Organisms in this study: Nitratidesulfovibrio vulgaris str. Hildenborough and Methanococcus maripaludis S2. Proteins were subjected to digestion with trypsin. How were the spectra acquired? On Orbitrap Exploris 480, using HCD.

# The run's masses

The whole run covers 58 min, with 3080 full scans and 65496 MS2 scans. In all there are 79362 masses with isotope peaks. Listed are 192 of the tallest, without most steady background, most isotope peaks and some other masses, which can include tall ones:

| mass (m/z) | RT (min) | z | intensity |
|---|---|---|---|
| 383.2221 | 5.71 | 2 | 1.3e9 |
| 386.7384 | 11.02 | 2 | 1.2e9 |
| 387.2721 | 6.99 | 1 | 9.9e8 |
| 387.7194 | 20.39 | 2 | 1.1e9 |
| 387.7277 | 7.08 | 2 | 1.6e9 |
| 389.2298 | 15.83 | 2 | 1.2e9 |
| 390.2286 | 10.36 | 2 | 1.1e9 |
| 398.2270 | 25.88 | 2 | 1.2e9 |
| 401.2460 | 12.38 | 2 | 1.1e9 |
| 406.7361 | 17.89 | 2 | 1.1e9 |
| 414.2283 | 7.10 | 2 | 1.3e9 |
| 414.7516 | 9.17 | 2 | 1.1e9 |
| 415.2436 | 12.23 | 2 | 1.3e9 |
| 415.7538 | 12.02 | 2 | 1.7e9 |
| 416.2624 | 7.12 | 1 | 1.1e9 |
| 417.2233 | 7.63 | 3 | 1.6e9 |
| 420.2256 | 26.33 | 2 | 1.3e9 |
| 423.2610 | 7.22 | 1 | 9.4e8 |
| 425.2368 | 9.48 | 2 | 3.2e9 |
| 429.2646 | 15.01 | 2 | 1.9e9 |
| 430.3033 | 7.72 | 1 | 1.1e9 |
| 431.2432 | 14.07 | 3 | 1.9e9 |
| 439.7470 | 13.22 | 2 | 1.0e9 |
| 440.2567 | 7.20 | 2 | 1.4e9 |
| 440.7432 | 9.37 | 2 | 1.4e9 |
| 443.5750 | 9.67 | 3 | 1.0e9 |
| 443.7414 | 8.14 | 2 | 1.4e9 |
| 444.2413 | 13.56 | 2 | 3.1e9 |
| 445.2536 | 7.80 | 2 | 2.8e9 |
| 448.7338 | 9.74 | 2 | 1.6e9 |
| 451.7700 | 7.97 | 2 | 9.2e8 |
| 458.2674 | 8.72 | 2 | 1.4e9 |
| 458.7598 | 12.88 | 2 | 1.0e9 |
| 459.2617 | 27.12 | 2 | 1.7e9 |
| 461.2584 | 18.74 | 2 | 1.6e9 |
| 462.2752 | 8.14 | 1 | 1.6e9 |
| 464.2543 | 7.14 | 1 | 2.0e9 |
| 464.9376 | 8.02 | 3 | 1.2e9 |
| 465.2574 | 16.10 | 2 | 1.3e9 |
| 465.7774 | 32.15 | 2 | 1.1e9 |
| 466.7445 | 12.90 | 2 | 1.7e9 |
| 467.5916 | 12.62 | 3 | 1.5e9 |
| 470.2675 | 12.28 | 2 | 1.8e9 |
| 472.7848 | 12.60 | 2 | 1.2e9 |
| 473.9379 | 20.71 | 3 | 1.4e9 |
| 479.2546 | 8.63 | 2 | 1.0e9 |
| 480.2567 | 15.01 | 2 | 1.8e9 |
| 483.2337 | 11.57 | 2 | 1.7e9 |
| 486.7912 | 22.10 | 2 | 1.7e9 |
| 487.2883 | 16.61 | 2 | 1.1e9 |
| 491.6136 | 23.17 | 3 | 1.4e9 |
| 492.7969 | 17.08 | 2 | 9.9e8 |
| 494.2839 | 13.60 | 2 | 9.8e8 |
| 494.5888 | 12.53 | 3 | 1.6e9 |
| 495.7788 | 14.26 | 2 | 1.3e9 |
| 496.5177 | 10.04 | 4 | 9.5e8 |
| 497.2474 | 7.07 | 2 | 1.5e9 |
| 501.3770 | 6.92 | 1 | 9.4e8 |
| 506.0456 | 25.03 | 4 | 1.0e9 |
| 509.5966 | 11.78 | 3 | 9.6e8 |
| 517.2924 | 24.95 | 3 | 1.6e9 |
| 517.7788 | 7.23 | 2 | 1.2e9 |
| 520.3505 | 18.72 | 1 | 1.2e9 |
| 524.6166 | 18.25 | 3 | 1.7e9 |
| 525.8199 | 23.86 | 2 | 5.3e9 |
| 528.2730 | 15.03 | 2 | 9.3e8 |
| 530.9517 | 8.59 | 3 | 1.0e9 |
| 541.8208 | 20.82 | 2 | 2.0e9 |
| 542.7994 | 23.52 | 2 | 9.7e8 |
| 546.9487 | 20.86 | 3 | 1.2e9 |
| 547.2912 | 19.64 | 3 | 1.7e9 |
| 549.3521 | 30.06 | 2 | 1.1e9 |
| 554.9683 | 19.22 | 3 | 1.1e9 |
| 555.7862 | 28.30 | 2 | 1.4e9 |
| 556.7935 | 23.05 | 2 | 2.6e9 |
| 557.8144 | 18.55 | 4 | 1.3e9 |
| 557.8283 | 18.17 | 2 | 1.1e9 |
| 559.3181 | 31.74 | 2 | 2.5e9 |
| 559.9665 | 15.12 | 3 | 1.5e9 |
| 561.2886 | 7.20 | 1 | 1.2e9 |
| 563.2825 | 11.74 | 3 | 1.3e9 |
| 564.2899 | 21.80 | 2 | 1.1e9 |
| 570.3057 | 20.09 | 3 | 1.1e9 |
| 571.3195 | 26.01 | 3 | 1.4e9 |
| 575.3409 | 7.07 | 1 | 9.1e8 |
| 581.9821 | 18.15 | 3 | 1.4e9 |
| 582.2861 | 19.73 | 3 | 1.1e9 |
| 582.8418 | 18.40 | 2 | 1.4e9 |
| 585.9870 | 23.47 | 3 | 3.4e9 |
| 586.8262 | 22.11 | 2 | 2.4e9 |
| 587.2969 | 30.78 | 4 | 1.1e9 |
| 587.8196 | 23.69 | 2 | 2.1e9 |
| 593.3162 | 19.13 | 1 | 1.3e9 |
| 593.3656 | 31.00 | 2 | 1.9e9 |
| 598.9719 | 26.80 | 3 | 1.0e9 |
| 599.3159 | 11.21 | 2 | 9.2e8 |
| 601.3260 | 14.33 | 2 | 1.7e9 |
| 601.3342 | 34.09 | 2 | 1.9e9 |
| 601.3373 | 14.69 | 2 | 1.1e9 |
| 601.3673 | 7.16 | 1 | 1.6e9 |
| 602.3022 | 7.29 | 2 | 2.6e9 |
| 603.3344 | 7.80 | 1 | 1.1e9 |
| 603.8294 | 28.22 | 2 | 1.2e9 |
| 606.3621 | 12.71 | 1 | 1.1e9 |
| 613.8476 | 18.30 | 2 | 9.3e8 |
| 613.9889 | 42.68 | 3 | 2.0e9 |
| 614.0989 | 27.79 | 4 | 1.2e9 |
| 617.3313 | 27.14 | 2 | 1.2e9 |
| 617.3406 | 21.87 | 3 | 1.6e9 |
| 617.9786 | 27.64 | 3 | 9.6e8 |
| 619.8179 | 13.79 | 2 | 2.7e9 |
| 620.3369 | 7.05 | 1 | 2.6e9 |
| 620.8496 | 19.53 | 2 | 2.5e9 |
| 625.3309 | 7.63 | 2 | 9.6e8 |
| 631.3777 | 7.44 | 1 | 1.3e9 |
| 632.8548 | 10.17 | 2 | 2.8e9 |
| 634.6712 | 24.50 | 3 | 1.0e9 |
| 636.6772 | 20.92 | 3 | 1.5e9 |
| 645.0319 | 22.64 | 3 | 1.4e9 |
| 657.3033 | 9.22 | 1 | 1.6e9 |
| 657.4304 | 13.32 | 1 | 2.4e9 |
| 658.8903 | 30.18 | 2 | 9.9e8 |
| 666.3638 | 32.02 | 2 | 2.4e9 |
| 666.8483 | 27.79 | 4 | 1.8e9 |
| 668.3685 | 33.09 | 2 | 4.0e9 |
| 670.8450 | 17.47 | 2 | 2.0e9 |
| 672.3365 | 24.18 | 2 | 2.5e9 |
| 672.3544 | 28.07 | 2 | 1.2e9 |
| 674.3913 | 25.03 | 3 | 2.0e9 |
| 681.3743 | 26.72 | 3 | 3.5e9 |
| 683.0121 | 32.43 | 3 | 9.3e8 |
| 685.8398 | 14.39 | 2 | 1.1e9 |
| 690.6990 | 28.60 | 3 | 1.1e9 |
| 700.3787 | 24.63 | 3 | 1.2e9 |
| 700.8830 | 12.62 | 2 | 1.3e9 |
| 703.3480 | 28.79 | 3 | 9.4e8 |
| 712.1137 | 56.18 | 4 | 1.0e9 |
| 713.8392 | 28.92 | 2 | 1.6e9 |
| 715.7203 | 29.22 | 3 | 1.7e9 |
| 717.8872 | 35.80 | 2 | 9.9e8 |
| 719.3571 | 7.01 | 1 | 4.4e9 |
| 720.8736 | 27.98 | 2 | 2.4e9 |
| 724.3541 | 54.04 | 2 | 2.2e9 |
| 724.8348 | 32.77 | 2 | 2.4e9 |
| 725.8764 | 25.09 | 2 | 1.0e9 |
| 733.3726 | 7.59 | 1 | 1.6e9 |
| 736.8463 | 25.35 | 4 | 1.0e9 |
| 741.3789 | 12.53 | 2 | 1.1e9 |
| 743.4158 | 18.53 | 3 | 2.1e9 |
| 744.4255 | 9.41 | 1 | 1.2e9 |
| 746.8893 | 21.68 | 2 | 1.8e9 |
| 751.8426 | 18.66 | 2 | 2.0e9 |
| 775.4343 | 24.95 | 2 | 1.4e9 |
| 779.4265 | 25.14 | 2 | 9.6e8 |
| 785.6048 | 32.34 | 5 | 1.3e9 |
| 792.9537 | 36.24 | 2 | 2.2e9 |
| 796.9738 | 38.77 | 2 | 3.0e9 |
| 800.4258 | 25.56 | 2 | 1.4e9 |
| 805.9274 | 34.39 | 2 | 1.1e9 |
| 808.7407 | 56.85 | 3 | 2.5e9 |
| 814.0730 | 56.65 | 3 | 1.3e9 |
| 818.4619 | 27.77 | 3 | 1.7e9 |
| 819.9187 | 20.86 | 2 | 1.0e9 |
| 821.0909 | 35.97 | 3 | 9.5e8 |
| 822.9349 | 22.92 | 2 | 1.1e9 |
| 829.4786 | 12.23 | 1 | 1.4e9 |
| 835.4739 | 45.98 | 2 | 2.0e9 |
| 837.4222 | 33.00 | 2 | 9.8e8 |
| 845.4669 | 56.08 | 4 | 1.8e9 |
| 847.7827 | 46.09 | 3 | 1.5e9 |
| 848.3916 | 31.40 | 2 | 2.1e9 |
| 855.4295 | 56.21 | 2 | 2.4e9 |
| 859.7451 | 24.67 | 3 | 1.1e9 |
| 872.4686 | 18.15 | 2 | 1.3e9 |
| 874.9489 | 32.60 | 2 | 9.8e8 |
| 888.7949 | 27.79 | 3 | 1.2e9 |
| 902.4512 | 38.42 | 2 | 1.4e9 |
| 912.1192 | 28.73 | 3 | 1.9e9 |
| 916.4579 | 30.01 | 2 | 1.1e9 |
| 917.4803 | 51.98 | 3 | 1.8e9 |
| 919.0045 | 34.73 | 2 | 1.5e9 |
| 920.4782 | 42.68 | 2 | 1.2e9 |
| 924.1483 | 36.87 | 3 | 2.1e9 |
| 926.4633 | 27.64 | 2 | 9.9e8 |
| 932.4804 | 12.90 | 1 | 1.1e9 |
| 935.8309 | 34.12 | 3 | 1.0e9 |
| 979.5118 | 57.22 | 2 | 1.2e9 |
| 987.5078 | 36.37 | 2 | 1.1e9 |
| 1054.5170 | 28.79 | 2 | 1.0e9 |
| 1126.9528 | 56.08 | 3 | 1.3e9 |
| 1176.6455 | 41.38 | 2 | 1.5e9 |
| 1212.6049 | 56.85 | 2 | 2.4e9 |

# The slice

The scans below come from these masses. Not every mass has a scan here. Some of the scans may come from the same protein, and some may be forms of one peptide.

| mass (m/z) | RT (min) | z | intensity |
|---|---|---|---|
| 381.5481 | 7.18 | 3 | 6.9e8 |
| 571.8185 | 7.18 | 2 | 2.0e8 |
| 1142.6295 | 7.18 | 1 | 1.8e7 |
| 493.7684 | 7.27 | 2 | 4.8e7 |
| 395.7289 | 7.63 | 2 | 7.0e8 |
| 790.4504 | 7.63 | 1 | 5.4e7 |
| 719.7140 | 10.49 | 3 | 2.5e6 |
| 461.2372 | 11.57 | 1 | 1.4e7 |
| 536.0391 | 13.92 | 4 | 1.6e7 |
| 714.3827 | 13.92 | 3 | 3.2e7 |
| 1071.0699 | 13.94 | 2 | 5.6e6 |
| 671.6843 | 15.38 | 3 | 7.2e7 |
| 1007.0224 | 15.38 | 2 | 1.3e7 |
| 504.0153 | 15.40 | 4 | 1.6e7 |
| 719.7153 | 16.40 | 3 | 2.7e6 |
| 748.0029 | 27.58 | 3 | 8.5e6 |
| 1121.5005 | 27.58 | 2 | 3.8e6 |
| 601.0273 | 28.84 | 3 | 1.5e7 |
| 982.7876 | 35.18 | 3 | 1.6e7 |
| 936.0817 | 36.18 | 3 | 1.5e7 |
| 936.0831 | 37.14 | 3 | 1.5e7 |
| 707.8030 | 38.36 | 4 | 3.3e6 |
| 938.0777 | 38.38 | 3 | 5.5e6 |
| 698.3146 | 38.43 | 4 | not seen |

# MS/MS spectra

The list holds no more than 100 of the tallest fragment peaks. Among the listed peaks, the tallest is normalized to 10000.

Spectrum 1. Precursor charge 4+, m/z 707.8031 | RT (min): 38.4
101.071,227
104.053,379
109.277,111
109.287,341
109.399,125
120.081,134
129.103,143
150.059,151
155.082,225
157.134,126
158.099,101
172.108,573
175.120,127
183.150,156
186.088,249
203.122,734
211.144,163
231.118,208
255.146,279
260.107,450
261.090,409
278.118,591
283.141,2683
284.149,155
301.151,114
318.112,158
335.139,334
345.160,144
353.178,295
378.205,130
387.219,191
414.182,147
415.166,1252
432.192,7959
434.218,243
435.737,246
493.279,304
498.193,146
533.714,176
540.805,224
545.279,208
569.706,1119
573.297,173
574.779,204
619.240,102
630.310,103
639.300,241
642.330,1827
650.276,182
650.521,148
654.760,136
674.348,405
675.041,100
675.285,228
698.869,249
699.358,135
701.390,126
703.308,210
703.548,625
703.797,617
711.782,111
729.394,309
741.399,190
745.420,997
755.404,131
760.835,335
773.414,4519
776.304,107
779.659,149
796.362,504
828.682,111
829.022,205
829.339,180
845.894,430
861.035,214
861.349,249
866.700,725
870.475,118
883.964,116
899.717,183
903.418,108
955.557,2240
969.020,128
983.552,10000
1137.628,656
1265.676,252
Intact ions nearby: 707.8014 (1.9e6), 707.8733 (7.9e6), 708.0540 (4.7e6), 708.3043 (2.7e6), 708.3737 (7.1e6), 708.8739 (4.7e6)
Ion assignments: a2 203.122, y23^3 866.700, parent-17^4 703.548, parent-17^4 13C 703.797, y14^2 796.362, y15^2 845.894, Imm-M 104.053, y5^2 353.178, y3 434.218, y11^2 639.300, Imm-Q 101.071, b2 231.118, y22^3 13C 829.022, y10^2 574.779, y24^3 899.717, y23^4 650.276, y21^3 779.659, y23^4 13C 650.521, b3 345.160, Imm-F 120.081, y1 175.120, y22^3 828.682, y24^4 675.041
ID: MVNFGSAMFDVANEEGLASDRDQMR plus a calcium ion in place of two protons (+37.947 Da), site not determined 40%

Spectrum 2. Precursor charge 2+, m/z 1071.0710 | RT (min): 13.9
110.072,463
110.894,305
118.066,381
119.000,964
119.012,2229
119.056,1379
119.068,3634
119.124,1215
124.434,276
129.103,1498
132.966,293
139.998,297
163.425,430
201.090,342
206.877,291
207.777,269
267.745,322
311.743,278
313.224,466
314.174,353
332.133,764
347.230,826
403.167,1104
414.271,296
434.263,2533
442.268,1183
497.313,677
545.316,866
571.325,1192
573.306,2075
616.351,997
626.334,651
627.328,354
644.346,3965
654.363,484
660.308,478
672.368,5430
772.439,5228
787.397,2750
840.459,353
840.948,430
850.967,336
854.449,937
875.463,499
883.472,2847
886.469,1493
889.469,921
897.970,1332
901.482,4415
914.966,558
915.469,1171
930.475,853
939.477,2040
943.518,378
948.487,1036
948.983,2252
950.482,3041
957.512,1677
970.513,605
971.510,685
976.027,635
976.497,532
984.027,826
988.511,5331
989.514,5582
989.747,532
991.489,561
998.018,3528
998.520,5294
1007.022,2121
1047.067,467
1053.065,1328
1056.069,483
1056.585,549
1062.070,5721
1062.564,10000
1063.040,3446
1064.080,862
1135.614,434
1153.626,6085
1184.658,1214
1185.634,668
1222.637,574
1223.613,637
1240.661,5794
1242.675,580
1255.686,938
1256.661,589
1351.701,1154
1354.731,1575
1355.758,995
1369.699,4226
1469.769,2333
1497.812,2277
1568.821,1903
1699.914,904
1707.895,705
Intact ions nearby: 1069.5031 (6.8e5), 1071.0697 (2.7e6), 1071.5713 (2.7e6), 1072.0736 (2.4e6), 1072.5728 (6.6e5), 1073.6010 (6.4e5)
Ion assignments: parent-17^2 1062.564, y11 1153.626, y12 1240.661, parent-18^2 1062.070, b19-17^2 989.514, y6 672.368, b9 988.511, y19-17^2 998.520, b7 772.439, b8 901.482, y13 1369.699, b6 644.346, b19^2 998.018, y18^2 950.482, b8-18 883.472, y7 787.397, y4 434.263, b14 1469.769, y14 1497.812, b18^2 13C 948.983, y19^2 1007.022, b5 573.306, y9-18 939.477, y15 1568.821, y9 957.512, b13 1354.731, y1-18 129.103, y8 886.469, b17^2 897.970, b11 1184.658, y5 571.325, b4 442.268, y17^2 13C 915.469, y13-18 1351.701, AEMA internal 403.167, b18^2 948.487, a6 616.351, b12 1255.686, b16^2 854.449, a5 545.316, y3 347.230, b16 1707.895, b9-18 13C 971.510, b6-18 626.334, y12-17 1223.613, b9-18 970.513, y12-18 1222.637, y17^2 914.966, y10 1056.585, y6-18 654.363, b3 313.224, Imm-H 110.072, y11-18 1135.614, b6-17 627.328, IAE internal 314.174, AE internal 201.090, a4 414.271
ID: KIAEMAKESPVAVDTHSTVK 99%

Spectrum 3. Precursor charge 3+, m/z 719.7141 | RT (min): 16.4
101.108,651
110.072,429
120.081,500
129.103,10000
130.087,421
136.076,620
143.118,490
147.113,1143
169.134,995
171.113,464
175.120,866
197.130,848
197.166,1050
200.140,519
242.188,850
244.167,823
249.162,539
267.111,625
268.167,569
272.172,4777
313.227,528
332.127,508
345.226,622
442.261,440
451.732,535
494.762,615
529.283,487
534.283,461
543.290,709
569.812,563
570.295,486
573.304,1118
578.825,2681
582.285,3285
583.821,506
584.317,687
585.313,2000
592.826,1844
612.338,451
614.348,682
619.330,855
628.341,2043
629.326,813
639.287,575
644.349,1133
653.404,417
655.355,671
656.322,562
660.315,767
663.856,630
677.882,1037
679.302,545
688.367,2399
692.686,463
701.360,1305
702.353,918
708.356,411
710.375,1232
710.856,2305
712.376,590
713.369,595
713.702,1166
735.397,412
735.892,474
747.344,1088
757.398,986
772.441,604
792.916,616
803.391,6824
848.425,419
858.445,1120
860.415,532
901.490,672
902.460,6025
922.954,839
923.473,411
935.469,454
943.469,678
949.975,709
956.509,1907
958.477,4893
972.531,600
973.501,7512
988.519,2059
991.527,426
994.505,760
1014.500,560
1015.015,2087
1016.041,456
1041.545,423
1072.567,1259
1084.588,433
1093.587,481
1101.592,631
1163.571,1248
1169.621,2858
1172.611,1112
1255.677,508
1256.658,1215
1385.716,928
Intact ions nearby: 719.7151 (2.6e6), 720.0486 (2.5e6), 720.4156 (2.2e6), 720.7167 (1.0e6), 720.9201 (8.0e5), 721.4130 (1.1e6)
Relative to scan 2, this peptide measures about 15.99 Da heavier. Recurring here: that scan's b3, b4, b5, b6, b7, b8, b9 and b12. Shifted by that mass: scan 2's y6 to 688.367, y7 to 803.391, y8 to 902.460, y9 to 973.501, y10 to 1072.567.
Ion assignments: y1-18 129.103, y9 973.501, y7 803.391, y8 902.460, y18^2 958.477, y11 1169.621, y6 688.367, y19^2 1015.015, b9 988.519, b12^2 628.341, y11^2 585.313, b11^2 592.826, y10 1072.567, y12 1256.658, parent-18^3 713.702, y1 147.113, b6 644.349, y16^2 858.445, b5 573.304, b13^2 677.882, PV-28 internal 169.134, y14^2 757.398, y13 1385.716, b12-18^2 619.330, b2 242.188, PV internal 197.130, y17^2 922.954, b10^2 543.290, y18-17^2 949.975, b11-17^2 584.317, b8 901.490, a1 101.108, y15^2 792.916, b9^2 494.762, b7 772.441, PVA internal 268.167, y8^2 451.732, b3 313.227, AK internal 200.140, b12 1255.677, AEM internal 332.127, b11-18^2 583.821, VA-28 internal 143.118, y5-17 570.295, b14^2 13C 735.892, VA internal 171.113, b10-18^2 534.283, b4 442.261, Imm-H 110.072, y1-17 130.087, b14^2 735.397
ID: KIAEMAKESPVAVDTH(+15.99)STVK 65%

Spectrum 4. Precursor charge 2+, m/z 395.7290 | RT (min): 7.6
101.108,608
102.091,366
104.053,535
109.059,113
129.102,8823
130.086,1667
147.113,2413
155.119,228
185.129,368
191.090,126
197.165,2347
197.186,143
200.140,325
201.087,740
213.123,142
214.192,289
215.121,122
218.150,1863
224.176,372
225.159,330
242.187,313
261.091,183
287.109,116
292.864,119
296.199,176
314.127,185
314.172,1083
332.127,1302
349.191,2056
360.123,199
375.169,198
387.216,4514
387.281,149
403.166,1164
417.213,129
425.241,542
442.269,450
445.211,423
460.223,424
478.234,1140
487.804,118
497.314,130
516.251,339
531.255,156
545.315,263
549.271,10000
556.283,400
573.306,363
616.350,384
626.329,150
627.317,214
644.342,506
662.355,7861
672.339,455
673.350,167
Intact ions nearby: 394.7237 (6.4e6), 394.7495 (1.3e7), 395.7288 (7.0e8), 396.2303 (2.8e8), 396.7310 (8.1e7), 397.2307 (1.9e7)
Compared with scan 2, the neutral mass is about 1350.68 Da lighter. Shared peaks include scan 2's b4, b5 and b6.
Ion assignments: y5 549.271, y1-18 129.102, y6 662.355, parent-17^2 387.216, y1 147.113, y3 349.191, y2 218.150, y1-17 130.086, AEM internal 332.127, AEMA internal 403.166, y4 478.234, IAE internal 314.172, AE internal 201.087, a1 101.108, b4-17 425.241, Imm-M 104.053, b6 644.342, b4 442.269, y4-18 460.223, IAEM internal 445.211, b5-17 556.283, a6 616.350, b2-18 224.176, IA internal 185.129, b5 573.306, b2-17 225.159, y2-18 200.140, b2 242.187, a2 214.192, a5 545.315, b6-17 627.317, EM internal 261.091, b3-17 296.199, y5-18 531.255, b6-18 626.329, b4-17^2 213.123
ID: KIAEMAK 99%

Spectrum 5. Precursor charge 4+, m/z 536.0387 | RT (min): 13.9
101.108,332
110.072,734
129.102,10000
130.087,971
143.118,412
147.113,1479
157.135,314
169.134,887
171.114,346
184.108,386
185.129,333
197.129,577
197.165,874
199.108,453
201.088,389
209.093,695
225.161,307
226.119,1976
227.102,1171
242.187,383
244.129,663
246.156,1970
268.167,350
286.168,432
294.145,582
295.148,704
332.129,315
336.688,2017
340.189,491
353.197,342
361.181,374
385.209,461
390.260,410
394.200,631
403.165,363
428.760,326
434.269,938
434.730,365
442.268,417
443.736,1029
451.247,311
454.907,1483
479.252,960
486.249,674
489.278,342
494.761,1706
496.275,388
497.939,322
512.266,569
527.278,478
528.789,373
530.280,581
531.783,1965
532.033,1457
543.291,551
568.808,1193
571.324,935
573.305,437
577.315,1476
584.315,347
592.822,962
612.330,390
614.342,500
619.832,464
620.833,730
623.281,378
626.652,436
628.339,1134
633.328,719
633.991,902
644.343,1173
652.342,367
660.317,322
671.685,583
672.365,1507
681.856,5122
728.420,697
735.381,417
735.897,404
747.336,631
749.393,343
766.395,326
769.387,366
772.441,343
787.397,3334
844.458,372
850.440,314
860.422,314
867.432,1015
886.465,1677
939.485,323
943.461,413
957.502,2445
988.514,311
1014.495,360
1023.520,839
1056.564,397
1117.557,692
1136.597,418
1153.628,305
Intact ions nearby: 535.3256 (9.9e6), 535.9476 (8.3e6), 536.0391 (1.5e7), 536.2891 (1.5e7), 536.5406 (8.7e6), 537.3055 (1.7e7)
Same neutral mass as scan 2, at another charge and at about the same time. Shared peaks include scan 2's y4, y5, y6, y7, y8, y9, y10 and y11.
Ion assignments: y1-18 129.102, y7 787.397, y9 957.502, y6^2 336.688, parent-17^4 531.783, b9^2 494.761, y8 886.465, y6 672.365, y1 147.113, y11^2 577.315, parent-17^4 13C 532.033, y11-17^2 568.808, b6 644.343, b12^2 628.339, y8^2 443.736, y1-17 130.087, b11^2 592.822, y9^2 479.252, y4 434.269, y5 571.324, y18^3 633.991, PV-28 internal 169.134, Imm-H 110.072, y12^2 620.833, b9-17^2 486.249, y7^2 394.200, y19^3 671.685, PV internal 197.129, b10^2 543.291, b12-17^2 619.832, y11^3 385.209, b5 573.305, y5^2 286.168, y11-17 1136.597, b4 442.268, b14^2 735.381, VA-28 internal 143.118, y10 1056.564, AE internal 201.088, b2 242.187, y10^2 528.789, y7-18 769.387, y8-18^2 434.730, AEMA internal 403.165, PVA internal 268.167, b11-17^2 584.315, VA internal 171.114, y14^2 749.393, b7 772.441, IA internal 185.129, a1 101.108, y9-18 939.485, AEM internal 332.129, y16^2 850.440, IA-28 internal 157.135, b8^2 451.247, b9 988.514, b2-17 225.161, y11 1153.628
ID: KIAEMAKESPVAVDTHSTVK 99%
Another precursor seems to contribute: DKPELGVTNYKDAR (3+, m/z 535.95): b2 244.129, y2 246.156, y4 489.278, y5 652.342, y7 867.432, y9 1023.520, b10 1117.557

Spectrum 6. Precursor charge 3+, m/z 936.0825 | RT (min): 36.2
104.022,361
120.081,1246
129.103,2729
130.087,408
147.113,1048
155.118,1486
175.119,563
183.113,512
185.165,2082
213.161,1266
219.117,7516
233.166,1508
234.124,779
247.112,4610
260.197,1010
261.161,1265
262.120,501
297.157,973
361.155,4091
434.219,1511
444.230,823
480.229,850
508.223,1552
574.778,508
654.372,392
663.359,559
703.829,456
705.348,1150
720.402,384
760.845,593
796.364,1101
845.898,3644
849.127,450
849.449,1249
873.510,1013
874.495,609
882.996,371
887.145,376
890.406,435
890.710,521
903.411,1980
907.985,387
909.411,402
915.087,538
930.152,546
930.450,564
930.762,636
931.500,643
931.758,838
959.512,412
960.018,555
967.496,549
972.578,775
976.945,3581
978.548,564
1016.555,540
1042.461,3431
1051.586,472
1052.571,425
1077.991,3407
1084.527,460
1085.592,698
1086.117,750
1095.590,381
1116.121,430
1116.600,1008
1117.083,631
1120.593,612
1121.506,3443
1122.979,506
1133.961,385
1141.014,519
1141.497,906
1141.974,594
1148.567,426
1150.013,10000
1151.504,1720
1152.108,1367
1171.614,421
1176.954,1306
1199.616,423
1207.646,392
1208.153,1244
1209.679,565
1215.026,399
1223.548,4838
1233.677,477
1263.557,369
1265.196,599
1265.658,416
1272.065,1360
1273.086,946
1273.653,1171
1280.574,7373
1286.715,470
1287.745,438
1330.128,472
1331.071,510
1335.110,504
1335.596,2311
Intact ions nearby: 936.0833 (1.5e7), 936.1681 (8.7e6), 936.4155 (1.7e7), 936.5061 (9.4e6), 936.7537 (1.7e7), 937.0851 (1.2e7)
Ion assignments: y21^2 1150.013, a2 219.117, y23^2 1280.574, y22^2 1223.548, b2 247.112, b3 361.155, y15^2 845.898, y17^2 976.945, y20^2 1121.506, y18^2 1042.461, y19^2 1077.991, y16^2 903.411, b4 508.223, y3 434.219, y23-17^2 1272.065, Imm-F 120.081, y5 705.348, y14^2 796.364, b3-64 297.157, y21-17^2 1141.497, a4 480.229, NF-28 internal 234.124, y13^2 760.845, y1 175.119, y21-18^2 1141.014, b2-64 183.113, y10^2 574.778, NF internal 262.120, y12^2 703.829, y22-17^2 1215.026
ID: M(+15.99)VNFGSAMFDVANEEGLASDRDQMR 99%

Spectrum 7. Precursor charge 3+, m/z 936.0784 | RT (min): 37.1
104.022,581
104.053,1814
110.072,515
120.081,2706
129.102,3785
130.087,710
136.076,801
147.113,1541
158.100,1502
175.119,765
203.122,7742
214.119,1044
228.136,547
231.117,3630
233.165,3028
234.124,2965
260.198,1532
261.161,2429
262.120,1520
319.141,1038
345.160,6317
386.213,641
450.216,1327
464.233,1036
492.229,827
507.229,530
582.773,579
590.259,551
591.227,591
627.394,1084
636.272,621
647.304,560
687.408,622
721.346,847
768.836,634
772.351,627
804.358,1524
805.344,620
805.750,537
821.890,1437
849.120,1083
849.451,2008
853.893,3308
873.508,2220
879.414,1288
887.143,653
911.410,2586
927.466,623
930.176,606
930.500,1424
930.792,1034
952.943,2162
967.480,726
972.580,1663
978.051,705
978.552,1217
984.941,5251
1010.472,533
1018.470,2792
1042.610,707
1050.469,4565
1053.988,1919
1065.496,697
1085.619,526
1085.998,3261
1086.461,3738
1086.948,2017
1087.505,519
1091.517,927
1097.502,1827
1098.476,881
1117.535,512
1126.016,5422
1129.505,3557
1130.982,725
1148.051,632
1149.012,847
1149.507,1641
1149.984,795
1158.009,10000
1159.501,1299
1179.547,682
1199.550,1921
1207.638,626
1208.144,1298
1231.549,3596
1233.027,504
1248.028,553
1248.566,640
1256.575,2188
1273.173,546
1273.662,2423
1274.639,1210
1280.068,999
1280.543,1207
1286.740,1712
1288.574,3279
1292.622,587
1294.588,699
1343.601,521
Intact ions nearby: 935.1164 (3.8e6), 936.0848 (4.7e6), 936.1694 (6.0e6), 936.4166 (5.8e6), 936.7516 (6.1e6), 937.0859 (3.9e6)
Ion assignments: y21^2 1158.009, a2 203.122, b3 345.160, y21-64^2 1126.016, y17^2 984.941, y18^2 1050.469, b2 231.117, y22^2 1231.549, y20^2 1129.505, y15^2 853.893, y23^2 1288.574, y19^2 1085.998, NF-28 internal 234.124, y18-64^2 1018.470, Imm-F 120.081, y16^2 911.410, y17-64^2 952.943, y22-64^2 1199.550, y19-64^2 1053.988, y20-64^2 1097.502, Imm-M 104.053, y21-17^2 1149.507, y14^2 804.358, NF internal 262.120, y15-64^2 821.890, y3 450.216, y16-64^2 879.414, VN internal 214.119, NFG internal 319.141, a4 464.233, y23-17^2 1280.068, y5 721.346, y21-18^2 1149.012, b4 492.229, y1 175.119, y3-64 386.213, y13^2 768.836, b6 636.272, y10^2 582.773, y11^2 647.304
ID: MVNFGSAMFDVANEEGLASDRDQM(+15.99)R 99%
Another precursor seems to contribute: FLMDESKDVNINIGEKVSVLNAEIK (3+, m/z 935.83): y1 147.113, y2 260.198, b2 261.161, b4 507.229, y6 687.408, y8 873.508, y9 972.580, b9 1065.496, b10 1179.547, y12 1286.740, b11 1292.622

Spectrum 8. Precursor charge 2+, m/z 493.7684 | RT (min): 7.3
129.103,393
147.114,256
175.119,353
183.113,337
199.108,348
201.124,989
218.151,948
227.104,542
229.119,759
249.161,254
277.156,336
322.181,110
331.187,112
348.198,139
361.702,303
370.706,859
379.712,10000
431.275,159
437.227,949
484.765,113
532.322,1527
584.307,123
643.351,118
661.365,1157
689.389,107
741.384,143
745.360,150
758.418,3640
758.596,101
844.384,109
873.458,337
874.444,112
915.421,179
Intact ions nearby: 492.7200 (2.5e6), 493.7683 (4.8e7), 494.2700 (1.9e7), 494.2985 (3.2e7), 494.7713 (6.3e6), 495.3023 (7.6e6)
Ion assignments: y6^2 379.712, y6 758.418, y4 532.322, y5 661.365, a2 201.124, y7^2 437.227, y6-18^2 370.706, b2 229.119, PE internal 227.104, y1 175.119, PE-28 internal 199.108, y3 431.275, y6-17 741.384, PETQK internal 584.307, y5-18 643.351, parent-18^2 484.765, y5^2 331.187, y5-18^2 322.181
ID: LDPETQKR 99%

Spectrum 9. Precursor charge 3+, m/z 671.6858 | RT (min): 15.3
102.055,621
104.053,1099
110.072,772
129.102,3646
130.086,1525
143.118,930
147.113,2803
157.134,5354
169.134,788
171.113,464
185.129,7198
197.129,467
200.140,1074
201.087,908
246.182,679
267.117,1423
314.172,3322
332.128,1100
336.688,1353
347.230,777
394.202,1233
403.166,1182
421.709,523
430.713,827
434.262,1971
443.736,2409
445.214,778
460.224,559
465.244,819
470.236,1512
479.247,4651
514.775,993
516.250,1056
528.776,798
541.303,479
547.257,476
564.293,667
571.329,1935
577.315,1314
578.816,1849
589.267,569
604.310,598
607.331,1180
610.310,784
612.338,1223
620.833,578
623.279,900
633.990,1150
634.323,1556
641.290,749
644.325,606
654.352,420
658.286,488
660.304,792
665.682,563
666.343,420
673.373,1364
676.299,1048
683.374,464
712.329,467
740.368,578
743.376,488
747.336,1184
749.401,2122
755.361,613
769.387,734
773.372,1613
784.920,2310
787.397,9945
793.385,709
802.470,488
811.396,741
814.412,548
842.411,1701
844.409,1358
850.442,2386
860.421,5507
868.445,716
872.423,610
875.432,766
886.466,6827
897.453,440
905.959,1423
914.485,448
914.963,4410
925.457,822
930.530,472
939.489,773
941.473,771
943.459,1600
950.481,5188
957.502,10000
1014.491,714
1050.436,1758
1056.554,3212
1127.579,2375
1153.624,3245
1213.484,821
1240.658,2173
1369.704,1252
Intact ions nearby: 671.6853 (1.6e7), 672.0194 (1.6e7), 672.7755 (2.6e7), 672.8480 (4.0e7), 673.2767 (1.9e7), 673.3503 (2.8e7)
Against scan 5, this peptide measures about 128.09 Da lighter. Shared peaks include scan 5's y8^2, y9, y11, y11^2, y12^2, y14^2, y16^2 and y18^3. Moved by the same mass, divided by the ion's charge: that scan's b4 to 314.172 (b3 here), b5 to 445.214 (b4 here), b6 to 516.250 (b5 here), b9 to 860.421 (b8 here), b9^2 to 430.713 (b8^2 here).
Ion assignments: y9 957.502, y7 787.397, b2 185.129, y8 886.466, b8 860.421, a2 157.134, y18^2 950.481, y17^2 914.963, y1-18 129.102, b3 314.172, y11 1153.624, y1 147.113, y8^2 443.736, y16^2 850.442, b11 1127.579, y15^2 784.920, y12 1240.658, y14^2 749.401, y4 434.262, b8-18 842.411, y18^3 13C 634.323, y1-17 130.086, b9-18^2 470.236, y17-18^2 905.959, y6^2 336.688, y11^2 577.315, y13 1369.704, y7^2 394.202, AEMA internal 403.166, y18^3 633.990, AEM internal 332.128, Imm-M 104.053, AK internal 200.140, b5 516.250, VA-28 internal 143.118, AE internal 201.087, b8^2 430.713, b18-17^2 925.457, b10^2 528.776, PV-28 internal 169.134, y17^3 610.310, b4 445.214, y3 347.230, y9-18 939.489, Imm-H 110.072, y18-18^2 941.473, b17-18^2 875.432, y7-18 769.387, y2 246.182, b11^2 564.293, Imm-E 102.055, y12^2 620.833, parent-18^3 665.682, EMAK internal 460.224, b8-18^2 421.709, PV internal 197.129, VA internal 171.113, y6-18 654.352
ID: IAEMAKESPVAVDTHSTVK 99%

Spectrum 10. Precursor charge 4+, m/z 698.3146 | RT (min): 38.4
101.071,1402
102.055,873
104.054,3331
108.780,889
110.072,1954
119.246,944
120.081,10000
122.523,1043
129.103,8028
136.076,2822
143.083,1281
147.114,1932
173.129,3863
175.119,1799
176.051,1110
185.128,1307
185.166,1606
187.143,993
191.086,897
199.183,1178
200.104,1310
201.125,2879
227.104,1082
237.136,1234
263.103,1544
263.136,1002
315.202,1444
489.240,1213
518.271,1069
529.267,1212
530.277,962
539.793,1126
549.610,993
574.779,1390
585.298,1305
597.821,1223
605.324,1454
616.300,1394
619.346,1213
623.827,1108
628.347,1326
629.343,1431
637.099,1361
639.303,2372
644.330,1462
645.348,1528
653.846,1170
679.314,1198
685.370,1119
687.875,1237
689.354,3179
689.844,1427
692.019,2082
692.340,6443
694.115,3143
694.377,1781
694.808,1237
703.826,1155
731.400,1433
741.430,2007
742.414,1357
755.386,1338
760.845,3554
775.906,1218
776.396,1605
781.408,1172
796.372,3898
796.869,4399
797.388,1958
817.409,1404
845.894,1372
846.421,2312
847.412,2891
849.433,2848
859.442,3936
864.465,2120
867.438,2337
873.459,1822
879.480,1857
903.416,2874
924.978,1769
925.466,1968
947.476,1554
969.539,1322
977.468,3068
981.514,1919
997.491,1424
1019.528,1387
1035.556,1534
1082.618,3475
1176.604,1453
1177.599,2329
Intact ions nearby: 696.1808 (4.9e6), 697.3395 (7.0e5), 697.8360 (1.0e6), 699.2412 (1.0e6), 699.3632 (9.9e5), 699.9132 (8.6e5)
Compared with scan 7, the neutral mass is about 15.98 Da lighter. The peaks in common include scan 7's y1. Moved by the same mass, divided by the ion's charge: scan 7's y10^2 to 574.779, y11^2 to 639.303, y13^2 to 760.845, y14^2 to 796.372, y15^2 to 845.894.
Ion assignments: Imm-F 120.081, y14^2 13C 796.869, y14^2 796.372, y13^2 760.845, Imm-M 104.054, y16^2 903.416, y11^2 639.303, y1 175.119, Imm-Q 101.071, y10^2 574.779, y15^2 845.894, y12-18^2 694.808, y12^2 703.826, Imm-E 102.055
ID: MVNFGSAMFDVANEEGLASDRDQMR 90%

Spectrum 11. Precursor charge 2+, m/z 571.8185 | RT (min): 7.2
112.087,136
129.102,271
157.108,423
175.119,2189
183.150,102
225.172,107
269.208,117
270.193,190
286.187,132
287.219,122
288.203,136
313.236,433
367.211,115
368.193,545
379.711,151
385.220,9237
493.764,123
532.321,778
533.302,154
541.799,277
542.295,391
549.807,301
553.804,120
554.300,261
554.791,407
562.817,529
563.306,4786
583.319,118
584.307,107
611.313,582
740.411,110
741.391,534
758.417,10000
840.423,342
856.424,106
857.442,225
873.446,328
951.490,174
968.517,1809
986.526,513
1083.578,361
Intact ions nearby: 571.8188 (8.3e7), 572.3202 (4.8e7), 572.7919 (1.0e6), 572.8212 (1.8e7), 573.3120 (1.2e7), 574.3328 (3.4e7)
Compared with scan 8, this peptide measures about 156.10 Da heavier. Shared peaks include scan 8's y1, y4, y6 and y6^2. Shifted by that mass: that scan's b2 to 385.220 (b3 here).
Ion assignments: y6 758.417, b3 385.220, parent-17^2 563.306, y1 175.119, b8 968.517, y4 532.321, b5 611.313, b3-17 368.193, y6-17 741.391, parent-18^2 562.817, y8 986.526, y1-18 157.108, b7 840.423, y7 873.446, b2 270.193, b8-17 951.490, y6^2 379.711, Imm-R-17 112.087, y2-17 286.187, y8^2 493.764, a5 583.319, b3-18 367.211, y6-18 740.411, PETQK internal 584.307, y7-17 856.424
ID: RLDPETQKR 99%

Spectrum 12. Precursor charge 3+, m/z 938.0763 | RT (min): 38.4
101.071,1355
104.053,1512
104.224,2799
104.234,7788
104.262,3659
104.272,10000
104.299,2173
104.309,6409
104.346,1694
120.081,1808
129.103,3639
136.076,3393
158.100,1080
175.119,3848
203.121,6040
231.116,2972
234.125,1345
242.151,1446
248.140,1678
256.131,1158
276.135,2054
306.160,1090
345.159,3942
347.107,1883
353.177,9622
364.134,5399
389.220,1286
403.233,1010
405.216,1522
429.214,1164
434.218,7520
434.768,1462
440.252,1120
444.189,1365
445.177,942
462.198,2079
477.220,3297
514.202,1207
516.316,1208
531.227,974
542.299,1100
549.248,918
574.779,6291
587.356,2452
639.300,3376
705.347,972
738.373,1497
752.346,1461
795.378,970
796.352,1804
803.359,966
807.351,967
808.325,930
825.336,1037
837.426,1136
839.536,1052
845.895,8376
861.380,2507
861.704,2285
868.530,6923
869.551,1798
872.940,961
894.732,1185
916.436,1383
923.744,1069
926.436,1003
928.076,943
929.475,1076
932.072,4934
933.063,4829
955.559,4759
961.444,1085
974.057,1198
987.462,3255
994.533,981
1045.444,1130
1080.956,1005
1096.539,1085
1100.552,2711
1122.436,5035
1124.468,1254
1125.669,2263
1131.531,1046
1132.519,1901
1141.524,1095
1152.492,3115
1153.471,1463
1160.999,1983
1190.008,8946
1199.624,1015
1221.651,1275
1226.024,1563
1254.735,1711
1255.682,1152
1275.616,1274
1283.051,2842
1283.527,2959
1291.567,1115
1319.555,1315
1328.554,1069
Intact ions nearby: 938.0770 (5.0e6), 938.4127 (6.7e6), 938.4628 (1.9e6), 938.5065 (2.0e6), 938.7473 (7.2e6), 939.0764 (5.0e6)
Compared with scan 10, this peptide measures about 21.98 Da heavier. Shared peaks include that scan's y1, y10^2, y11^2 and y15^2.
Ion assignments: y5^2 353.177, b22^2 1190.008, y15^2 845.895, y3 434.218, y10^2 574.779, a2 203.121, b10 1122.436, parent-18^3 932.072, b3 345.159, y1 175.119, y11^2 639.300, y21-17^2 1152.492, b2 231.116, y23-17^2 1283.051, y21^2 1160.999, Imm-F 120.081, y22-17^2 1226.024, Imm-M 104.053, GLA internal 242.151, Imm-Q 101.071, b24^2 1319.555, y2 306.160, y10-17 1131.531, y5 705.347, b5 549.248
ID: MVNFGSAMFDVANEEGLASDRDQMR and a sodium ion in place of a proton (+21.982 Da), position not fixed by the fragments 90%

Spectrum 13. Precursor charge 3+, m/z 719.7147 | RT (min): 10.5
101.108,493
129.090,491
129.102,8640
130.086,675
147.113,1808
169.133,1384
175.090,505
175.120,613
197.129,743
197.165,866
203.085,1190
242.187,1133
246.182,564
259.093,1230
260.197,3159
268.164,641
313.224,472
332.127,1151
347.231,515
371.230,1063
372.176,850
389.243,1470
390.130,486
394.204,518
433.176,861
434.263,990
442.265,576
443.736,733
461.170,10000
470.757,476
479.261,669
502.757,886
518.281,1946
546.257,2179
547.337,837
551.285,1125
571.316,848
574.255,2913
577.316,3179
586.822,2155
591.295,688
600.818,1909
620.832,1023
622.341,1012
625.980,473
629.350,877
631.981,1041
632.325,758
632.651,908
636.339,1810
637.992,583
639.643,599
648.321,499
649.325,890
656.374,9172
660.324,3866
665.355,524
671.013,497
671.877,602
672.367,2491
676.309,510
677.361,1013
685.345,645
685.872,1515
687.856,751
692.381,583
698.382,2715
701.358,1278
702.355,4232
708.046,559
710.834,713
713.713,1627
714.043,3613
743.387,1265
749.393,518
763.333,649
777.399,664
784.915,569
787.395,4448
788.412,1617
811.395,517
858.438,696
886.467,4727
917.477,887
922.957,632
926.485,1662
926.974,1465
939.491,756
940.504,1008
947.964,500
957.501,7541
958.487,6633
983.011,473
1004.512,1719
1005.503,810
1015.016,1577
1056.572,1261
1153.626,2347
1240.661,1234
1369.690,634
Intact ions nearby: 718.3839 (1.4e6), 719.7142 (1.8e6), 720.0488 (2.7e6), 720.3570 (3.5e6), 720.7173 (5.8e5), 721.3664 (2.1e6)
Against scan 2, this peptide measures about 15.99 Da heavier. Shared peaks include scan 2's y6, y7, y8, y9, y10, y11, y12 and y13. Shifted by that mass, divided by the ion's charge: scan 2's b8 to 917.477, b9 to 1004.512, y17^2 to 922.957, y18^2 to 958.487, y19^2 to 1015.016.
Ion assignments: y1-18 129.102, y9 957.501, y18^2 958.487, y8 886.467, y7 787.395, parent-17^3 714.043, y11^2 577.316, parent-64^3 698.382, y6 672.367, y11 1153.626, b11^2 600.818, b12^2 636.339, y1 147.113, b9 1004.512, parent-18^3 713.713, y19^2 1015.016, b13^2 685.872, PV-28 internal 169.133, b14^2 743.387, y10 1056.572, y12 1240.661, b2 242.187, b10^2 551.285, y12^2 620.832, b13-17^2 677.361, y4 434.263, b8 917.477, b9^2 502.757, y5 571.316, y9-18 939.491, PV internal 197.129, y8^2 443.736, y16^2 858.438, y1-17 130.086, y9^2 479.261, y13^2 685.345, PVA internal 268.164, y13 1369.690, y17^2 922.957, b4 442.265, y15^2 784.915, y2 246.182, y7^2 394.204, y14^2 749.393, y3 347.231, b18-17^2 947.964, a1 101.108, b3 313.224
ID: KIAEM(+15.99)AKESPVAVDTHSTVK 99%

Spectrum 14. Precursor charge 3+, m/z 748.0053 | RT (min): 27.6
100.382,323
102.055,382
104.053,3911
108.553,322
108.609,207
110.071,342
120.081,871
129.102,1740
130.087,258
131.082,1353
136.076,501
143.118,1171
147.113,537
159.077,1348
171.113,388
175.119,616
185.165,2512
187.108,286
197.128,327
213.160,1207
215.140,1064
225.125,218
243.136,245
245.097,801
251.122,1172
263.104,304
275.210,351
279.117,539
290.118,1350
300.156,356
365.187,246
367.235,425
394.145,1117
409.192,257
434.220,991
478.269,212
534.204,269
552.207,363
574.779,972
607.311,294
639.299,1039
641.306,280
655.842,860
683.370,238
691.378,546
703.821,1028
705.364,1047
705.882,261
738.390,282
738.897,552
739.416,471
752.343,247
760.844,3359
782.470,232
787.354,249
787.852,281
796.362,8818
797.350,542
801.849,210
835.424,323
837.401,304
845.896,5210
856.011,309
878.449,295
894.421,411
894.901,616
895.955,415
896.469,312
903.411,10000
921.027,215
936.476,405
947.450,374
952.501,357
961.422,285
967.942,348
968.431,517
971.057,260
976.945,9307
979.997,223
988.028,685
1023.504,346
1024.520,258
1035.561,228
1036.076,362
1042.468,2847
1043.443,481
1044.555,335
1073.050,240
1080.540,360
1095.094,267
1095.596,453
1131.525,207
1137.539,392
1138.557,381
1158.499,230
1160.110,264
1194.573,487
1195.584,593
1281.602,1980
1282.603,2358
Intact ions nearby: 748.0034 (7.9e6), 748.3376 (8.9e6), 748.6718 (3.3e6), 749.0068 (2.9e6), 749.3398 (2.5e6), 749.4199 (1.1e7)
Relative to scan 10, this peptide measures about 548.24 Da lighter. Shared peaks include scan 10's y1, y10^2, y11^2, y12^2, y13^2, y14^2, y15^2 and y16^2.
Ion assignments: y16^2 903.411, y17^2 976.945, y14^2 796.362, y15^2 845.896, Imm-M 104.053, y13^2 760.844, y18^2 1042.468, a2 131.082, b3 290.118, b2 159.077, MF-28 internal 251.122, VA-28 internal 143.118, MFD internal 394.145, y11^2 639.299, y12^2 703.821, y3 434.220, y10^2 574.779, Imm-F 120.081, y16-17^2 894.901, y1 175.119, MF internal 279.117, y17-17^2 968.431, VA internal 171.113, Imm-E 102.055, EGL internal 300.156, y17-18^2 967.942, FD internal 263.104, y8-17 961.422, y14-17^2 787.852, b5-18 534.204, y14-18^2 787.354, y10-17 1131.525
ID: SAMFDVANEEGLASDRDQMR 99%

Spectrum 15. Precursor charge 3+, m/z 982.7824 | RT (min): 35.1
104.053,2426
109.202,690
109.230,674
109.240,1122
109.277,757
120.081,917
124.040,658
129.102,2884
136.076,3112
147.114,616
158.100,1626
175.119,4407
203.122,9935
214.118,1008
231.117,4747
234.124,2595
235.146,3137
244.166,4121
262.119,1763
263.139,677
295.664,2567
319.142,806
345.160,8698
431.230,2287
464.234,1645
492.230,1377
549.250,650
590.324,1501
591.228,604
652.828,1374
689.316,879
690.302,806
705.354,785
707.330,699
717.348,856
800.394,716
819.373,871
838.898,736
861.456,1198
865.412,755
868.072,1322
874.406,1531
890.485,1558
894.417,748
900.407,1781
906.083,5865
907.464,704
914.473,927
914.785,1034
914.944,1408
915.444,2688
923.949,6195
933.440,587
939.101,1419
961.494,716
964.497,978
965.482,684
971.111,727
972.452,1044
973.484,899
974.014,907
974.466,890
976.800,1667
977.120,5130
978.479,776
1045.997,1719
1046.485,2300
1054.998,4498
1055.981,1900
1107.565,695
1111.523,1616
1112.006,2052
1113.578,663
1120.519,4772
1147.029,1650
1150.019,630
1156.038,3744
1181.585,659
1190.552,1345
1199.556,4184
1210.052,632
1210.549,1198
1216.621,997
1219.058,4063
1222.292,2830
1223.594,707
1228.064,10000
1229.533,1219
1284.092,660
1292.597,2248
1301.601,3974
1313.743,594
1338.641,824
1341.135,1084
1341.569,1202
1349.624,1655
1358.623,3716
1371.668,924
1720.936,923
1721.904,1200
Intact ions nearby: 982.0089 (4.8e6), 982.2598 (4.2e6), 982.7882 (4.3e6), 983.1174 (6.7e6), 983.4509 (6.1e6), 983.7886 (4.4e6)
Compared with scan 10, the neutral mass is about 156.10 Da heavier. Shared peaks include that scan's y1. Moved by the same mass, divided by the ion's charge: that scan's y10^2 to 652.828 (y11^2 here), y11^2 to 717.348 (y12^2 here), y13^2 to 838.898 (y14^2 here), y14^2 to 874.406 (y15^2 here), y15^2 to 923.949 (y16^2 here).
Ion assignments: y22^2 1228.064, a2 203.122, b3 345.160, y16^2 923.949, y24^3 906.083, parent-17^3 977.120, y19^2 1120.519, b2 231.117, y18^2 1054.998, y1 175.119, y21^2 1199.556, y22-18^2 1219.058, y23^2 1301.601, y20^2 1156.038, y24^2 1358.623, y16-17^2 915.444, NF-28 internal 234.124, y4^2 295.664, Imm-M 104.053, y8-17 1046.485, y6^2 431.230, y23-18^2 1292.597, y19-17^2 1112.006, NF internal 262.119, y18-18^2 1045.997, y24-18^2 1349.624, y20-18^2 1147.029, a4 464.234, y19-18^2 1111.523, y15^2 874.406, y4 590.324, y25^3 939.101, y16-18^2 914.944, b4 492.230, y11^2 652.828, y21-18^2 1190.552, y23^3 868.072, y6 861.456, y17-18^2 972.452, VN internal 214.118, Imm-F 120.081, b7-18 689.316, y12^2 717.348, NFG internal 319.142, b7-17 690.302, y5 705.354, y15-18^2 865.412, y14^2 838.898, b7 707.330, b5 549.250
ID: MVNFGSAMFDVANEEGLASDRDQMRR 99%

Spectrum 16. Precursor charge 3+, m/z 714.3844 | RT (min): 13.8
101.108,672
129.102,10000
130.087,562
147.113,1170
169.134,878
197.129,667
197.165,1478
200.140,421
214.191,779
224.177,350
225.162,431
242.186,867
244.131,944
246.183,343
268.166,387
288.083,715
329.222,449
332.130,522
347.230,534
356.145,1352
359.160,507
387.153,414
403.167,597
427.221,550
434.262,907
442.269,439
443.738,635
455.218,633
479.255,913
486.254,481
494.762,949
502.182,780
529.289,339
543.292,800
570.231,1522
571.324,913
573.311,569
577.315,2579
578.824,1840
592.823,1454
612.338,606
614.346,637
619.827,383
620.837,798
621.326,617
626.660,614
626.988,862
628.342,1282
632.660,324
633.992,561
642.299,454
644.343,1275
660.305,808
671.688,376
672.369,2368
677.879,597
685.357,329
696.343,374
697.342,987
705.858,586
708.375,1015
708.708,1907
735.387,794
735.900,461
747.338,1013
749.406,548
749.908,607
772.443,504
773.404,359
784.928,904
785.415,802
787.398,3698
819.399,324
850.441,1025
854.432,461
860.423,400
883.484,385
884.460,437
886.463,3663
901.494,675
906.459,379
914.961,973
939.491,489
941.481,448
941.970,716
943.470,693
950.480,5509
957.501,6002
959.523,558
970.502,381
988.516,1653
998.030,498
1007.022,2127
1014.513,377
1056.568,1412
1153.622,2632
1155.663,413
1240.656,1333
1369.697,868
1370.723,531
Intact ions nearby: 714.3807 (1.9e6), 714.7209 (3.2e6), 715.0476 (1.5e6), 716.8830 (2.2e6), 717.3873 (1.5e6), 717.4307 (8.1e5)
The same neutral mass as scan 2, at another charge and at about the same time. Recurring here: that scan's y9, y10, y11, y12, y13, y17^2, y18^2 and y19^2.
Ion assignments: y1-18 129.102, y9 957.501, y18^2 950.480, y7 787.398, y8 886.463, y11 1153.622, y11^2 577.315, y6 672.369, y19^2 1007.022, parent-17^3 708.708, b9 988.516, b11^2 592.823, y10 1056.568, y12 1240.656, b12^2 628.342, b6 644.343, y1 147.113, y16^2 850.441, parent-18^3 708.375, y17^2 914.961, b9^2 494.762, y5 571.324, y9^2 479.255, y4 434.262, y15^2 784.928, PV-28 internal 169.134, y13 1369.697, b2 242.186, b10^2 543.292, y12^2 620.837, b14^2 735.387, a2 214.191, y18-17^2 941.970, b8 901.494, a1 101.108, PV internal 197.129, y8^2 443.738, y14^2 13C 749.908, AEMA internal 403.167, b13^2 677.879, b5 573.311, y1-17 130.087, y18^3 633.992, y14^2 749.406, y3 347.230, AEM internal 332.130, b7 772.443, b19^2 998.030, y9-18 939.491, b9-17^2 486.254, b16^2 854.432, y3-18 329.222, y18-18^2 941.481, b4 442.269, b8-17 884.460, b2-17 225.162, AK internal 200.140, PVA internal 268.166, b8-18 883.484, b12-17^2 619.827, b9-18 970.502, y17-17^2 906.459, y19^3 671.688, b2-18 224.177, y2 246.183, y13^2 685.357
ID: KIAEMAKESPVAVDTHSTVK 99%

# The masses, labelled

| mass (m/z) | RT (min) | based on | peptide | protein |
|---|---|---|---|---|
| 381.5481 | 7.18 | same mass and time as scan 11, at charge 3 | RLDPETQKR | adkA |
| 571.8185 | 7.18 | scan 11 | RLDPETQKR | adkA |
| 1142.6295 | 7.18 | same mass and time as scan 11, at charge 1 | RLDPETQKR | adkA |
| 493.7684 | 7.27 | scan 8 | LDPETQKR | adkA |
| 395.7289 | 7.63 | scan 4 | KIAEMAK | adkA |
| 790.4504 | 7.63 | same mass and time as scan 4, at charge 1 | KIAEMAK | adkA |
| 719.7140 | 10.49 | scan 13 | KIAEM(+15.99)AKESPVAVDTHSTVK | adkA |
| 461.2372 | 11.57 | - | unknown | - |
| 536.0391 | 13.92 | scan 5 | KIAEMAKESPVAVDTHSTVK | adkA |
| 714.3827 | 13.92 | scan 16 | KIAEMAKESPVAVDTHSTVK | adkA |
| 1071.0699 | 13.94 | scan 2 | KIAEMAKESPVAVDTHSTVK | adkA |
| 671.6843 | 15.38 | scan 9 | IAEMAKESPVAVDTHSTVK | adkA |
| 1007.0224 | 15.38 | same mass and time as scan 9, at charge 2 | IAEMAKESPVAVDTHSTVK | adkA |
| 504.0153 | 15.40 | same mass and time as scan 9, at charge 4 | IAEMAKESPVAVDTHSTVK | adkA |
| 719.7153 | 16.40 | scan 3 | KIAEMAKESPVAVDTH(+15.99)STVK (uncertain) | adkA, if the peptide is right |
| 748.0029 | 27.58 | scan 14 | SAMFDVANEEGLASDRDQMR | adkA |
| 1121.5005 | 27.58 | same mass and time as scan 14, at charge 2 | SAMFDVANEEGLASDRDQMR | adkA |
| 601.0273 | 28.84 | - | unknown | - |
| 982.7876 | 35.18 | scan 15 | MVNFGSAMFDVANEEGLASDRDQMRR | adkA |
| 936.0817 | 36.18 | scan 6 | M(+15.99)VNFGSAMFDVANEEGLASDRDQMR | adkA |
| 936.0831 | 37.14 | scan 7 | MVNFGSAMFDVANEEGLASDRDQM(+15.99)R | adkA |
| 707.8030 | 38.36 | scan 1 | MVNFGSAMFDVANEEGLASDRDQMR + a calcium ion in place of two protons (+37.947 Da) (site open) (only a guess) | adkA, if the peptide is right |
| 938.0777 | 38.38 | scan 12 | MVNFGSAMFDVANEEGLASDRDQMR and a sodium ion in place of a proton (+21.982 Da), position not fixed by the fragments | adkA |
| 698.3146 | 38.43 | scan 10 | MVNFGSAMFDVANEEGLASDRDQMR | adkA |

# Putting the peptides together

- Scans 2, 4, 5, 6, 7, 8, 9, 10, 11, 12, 13, 14, 15 and 16: 8 peptides of Adenylate kinase (adkA, Q6LYG0). These scans cover residues 36-69 and 77-96 of its 192 residues. Scans 1 and 3 may belong here too.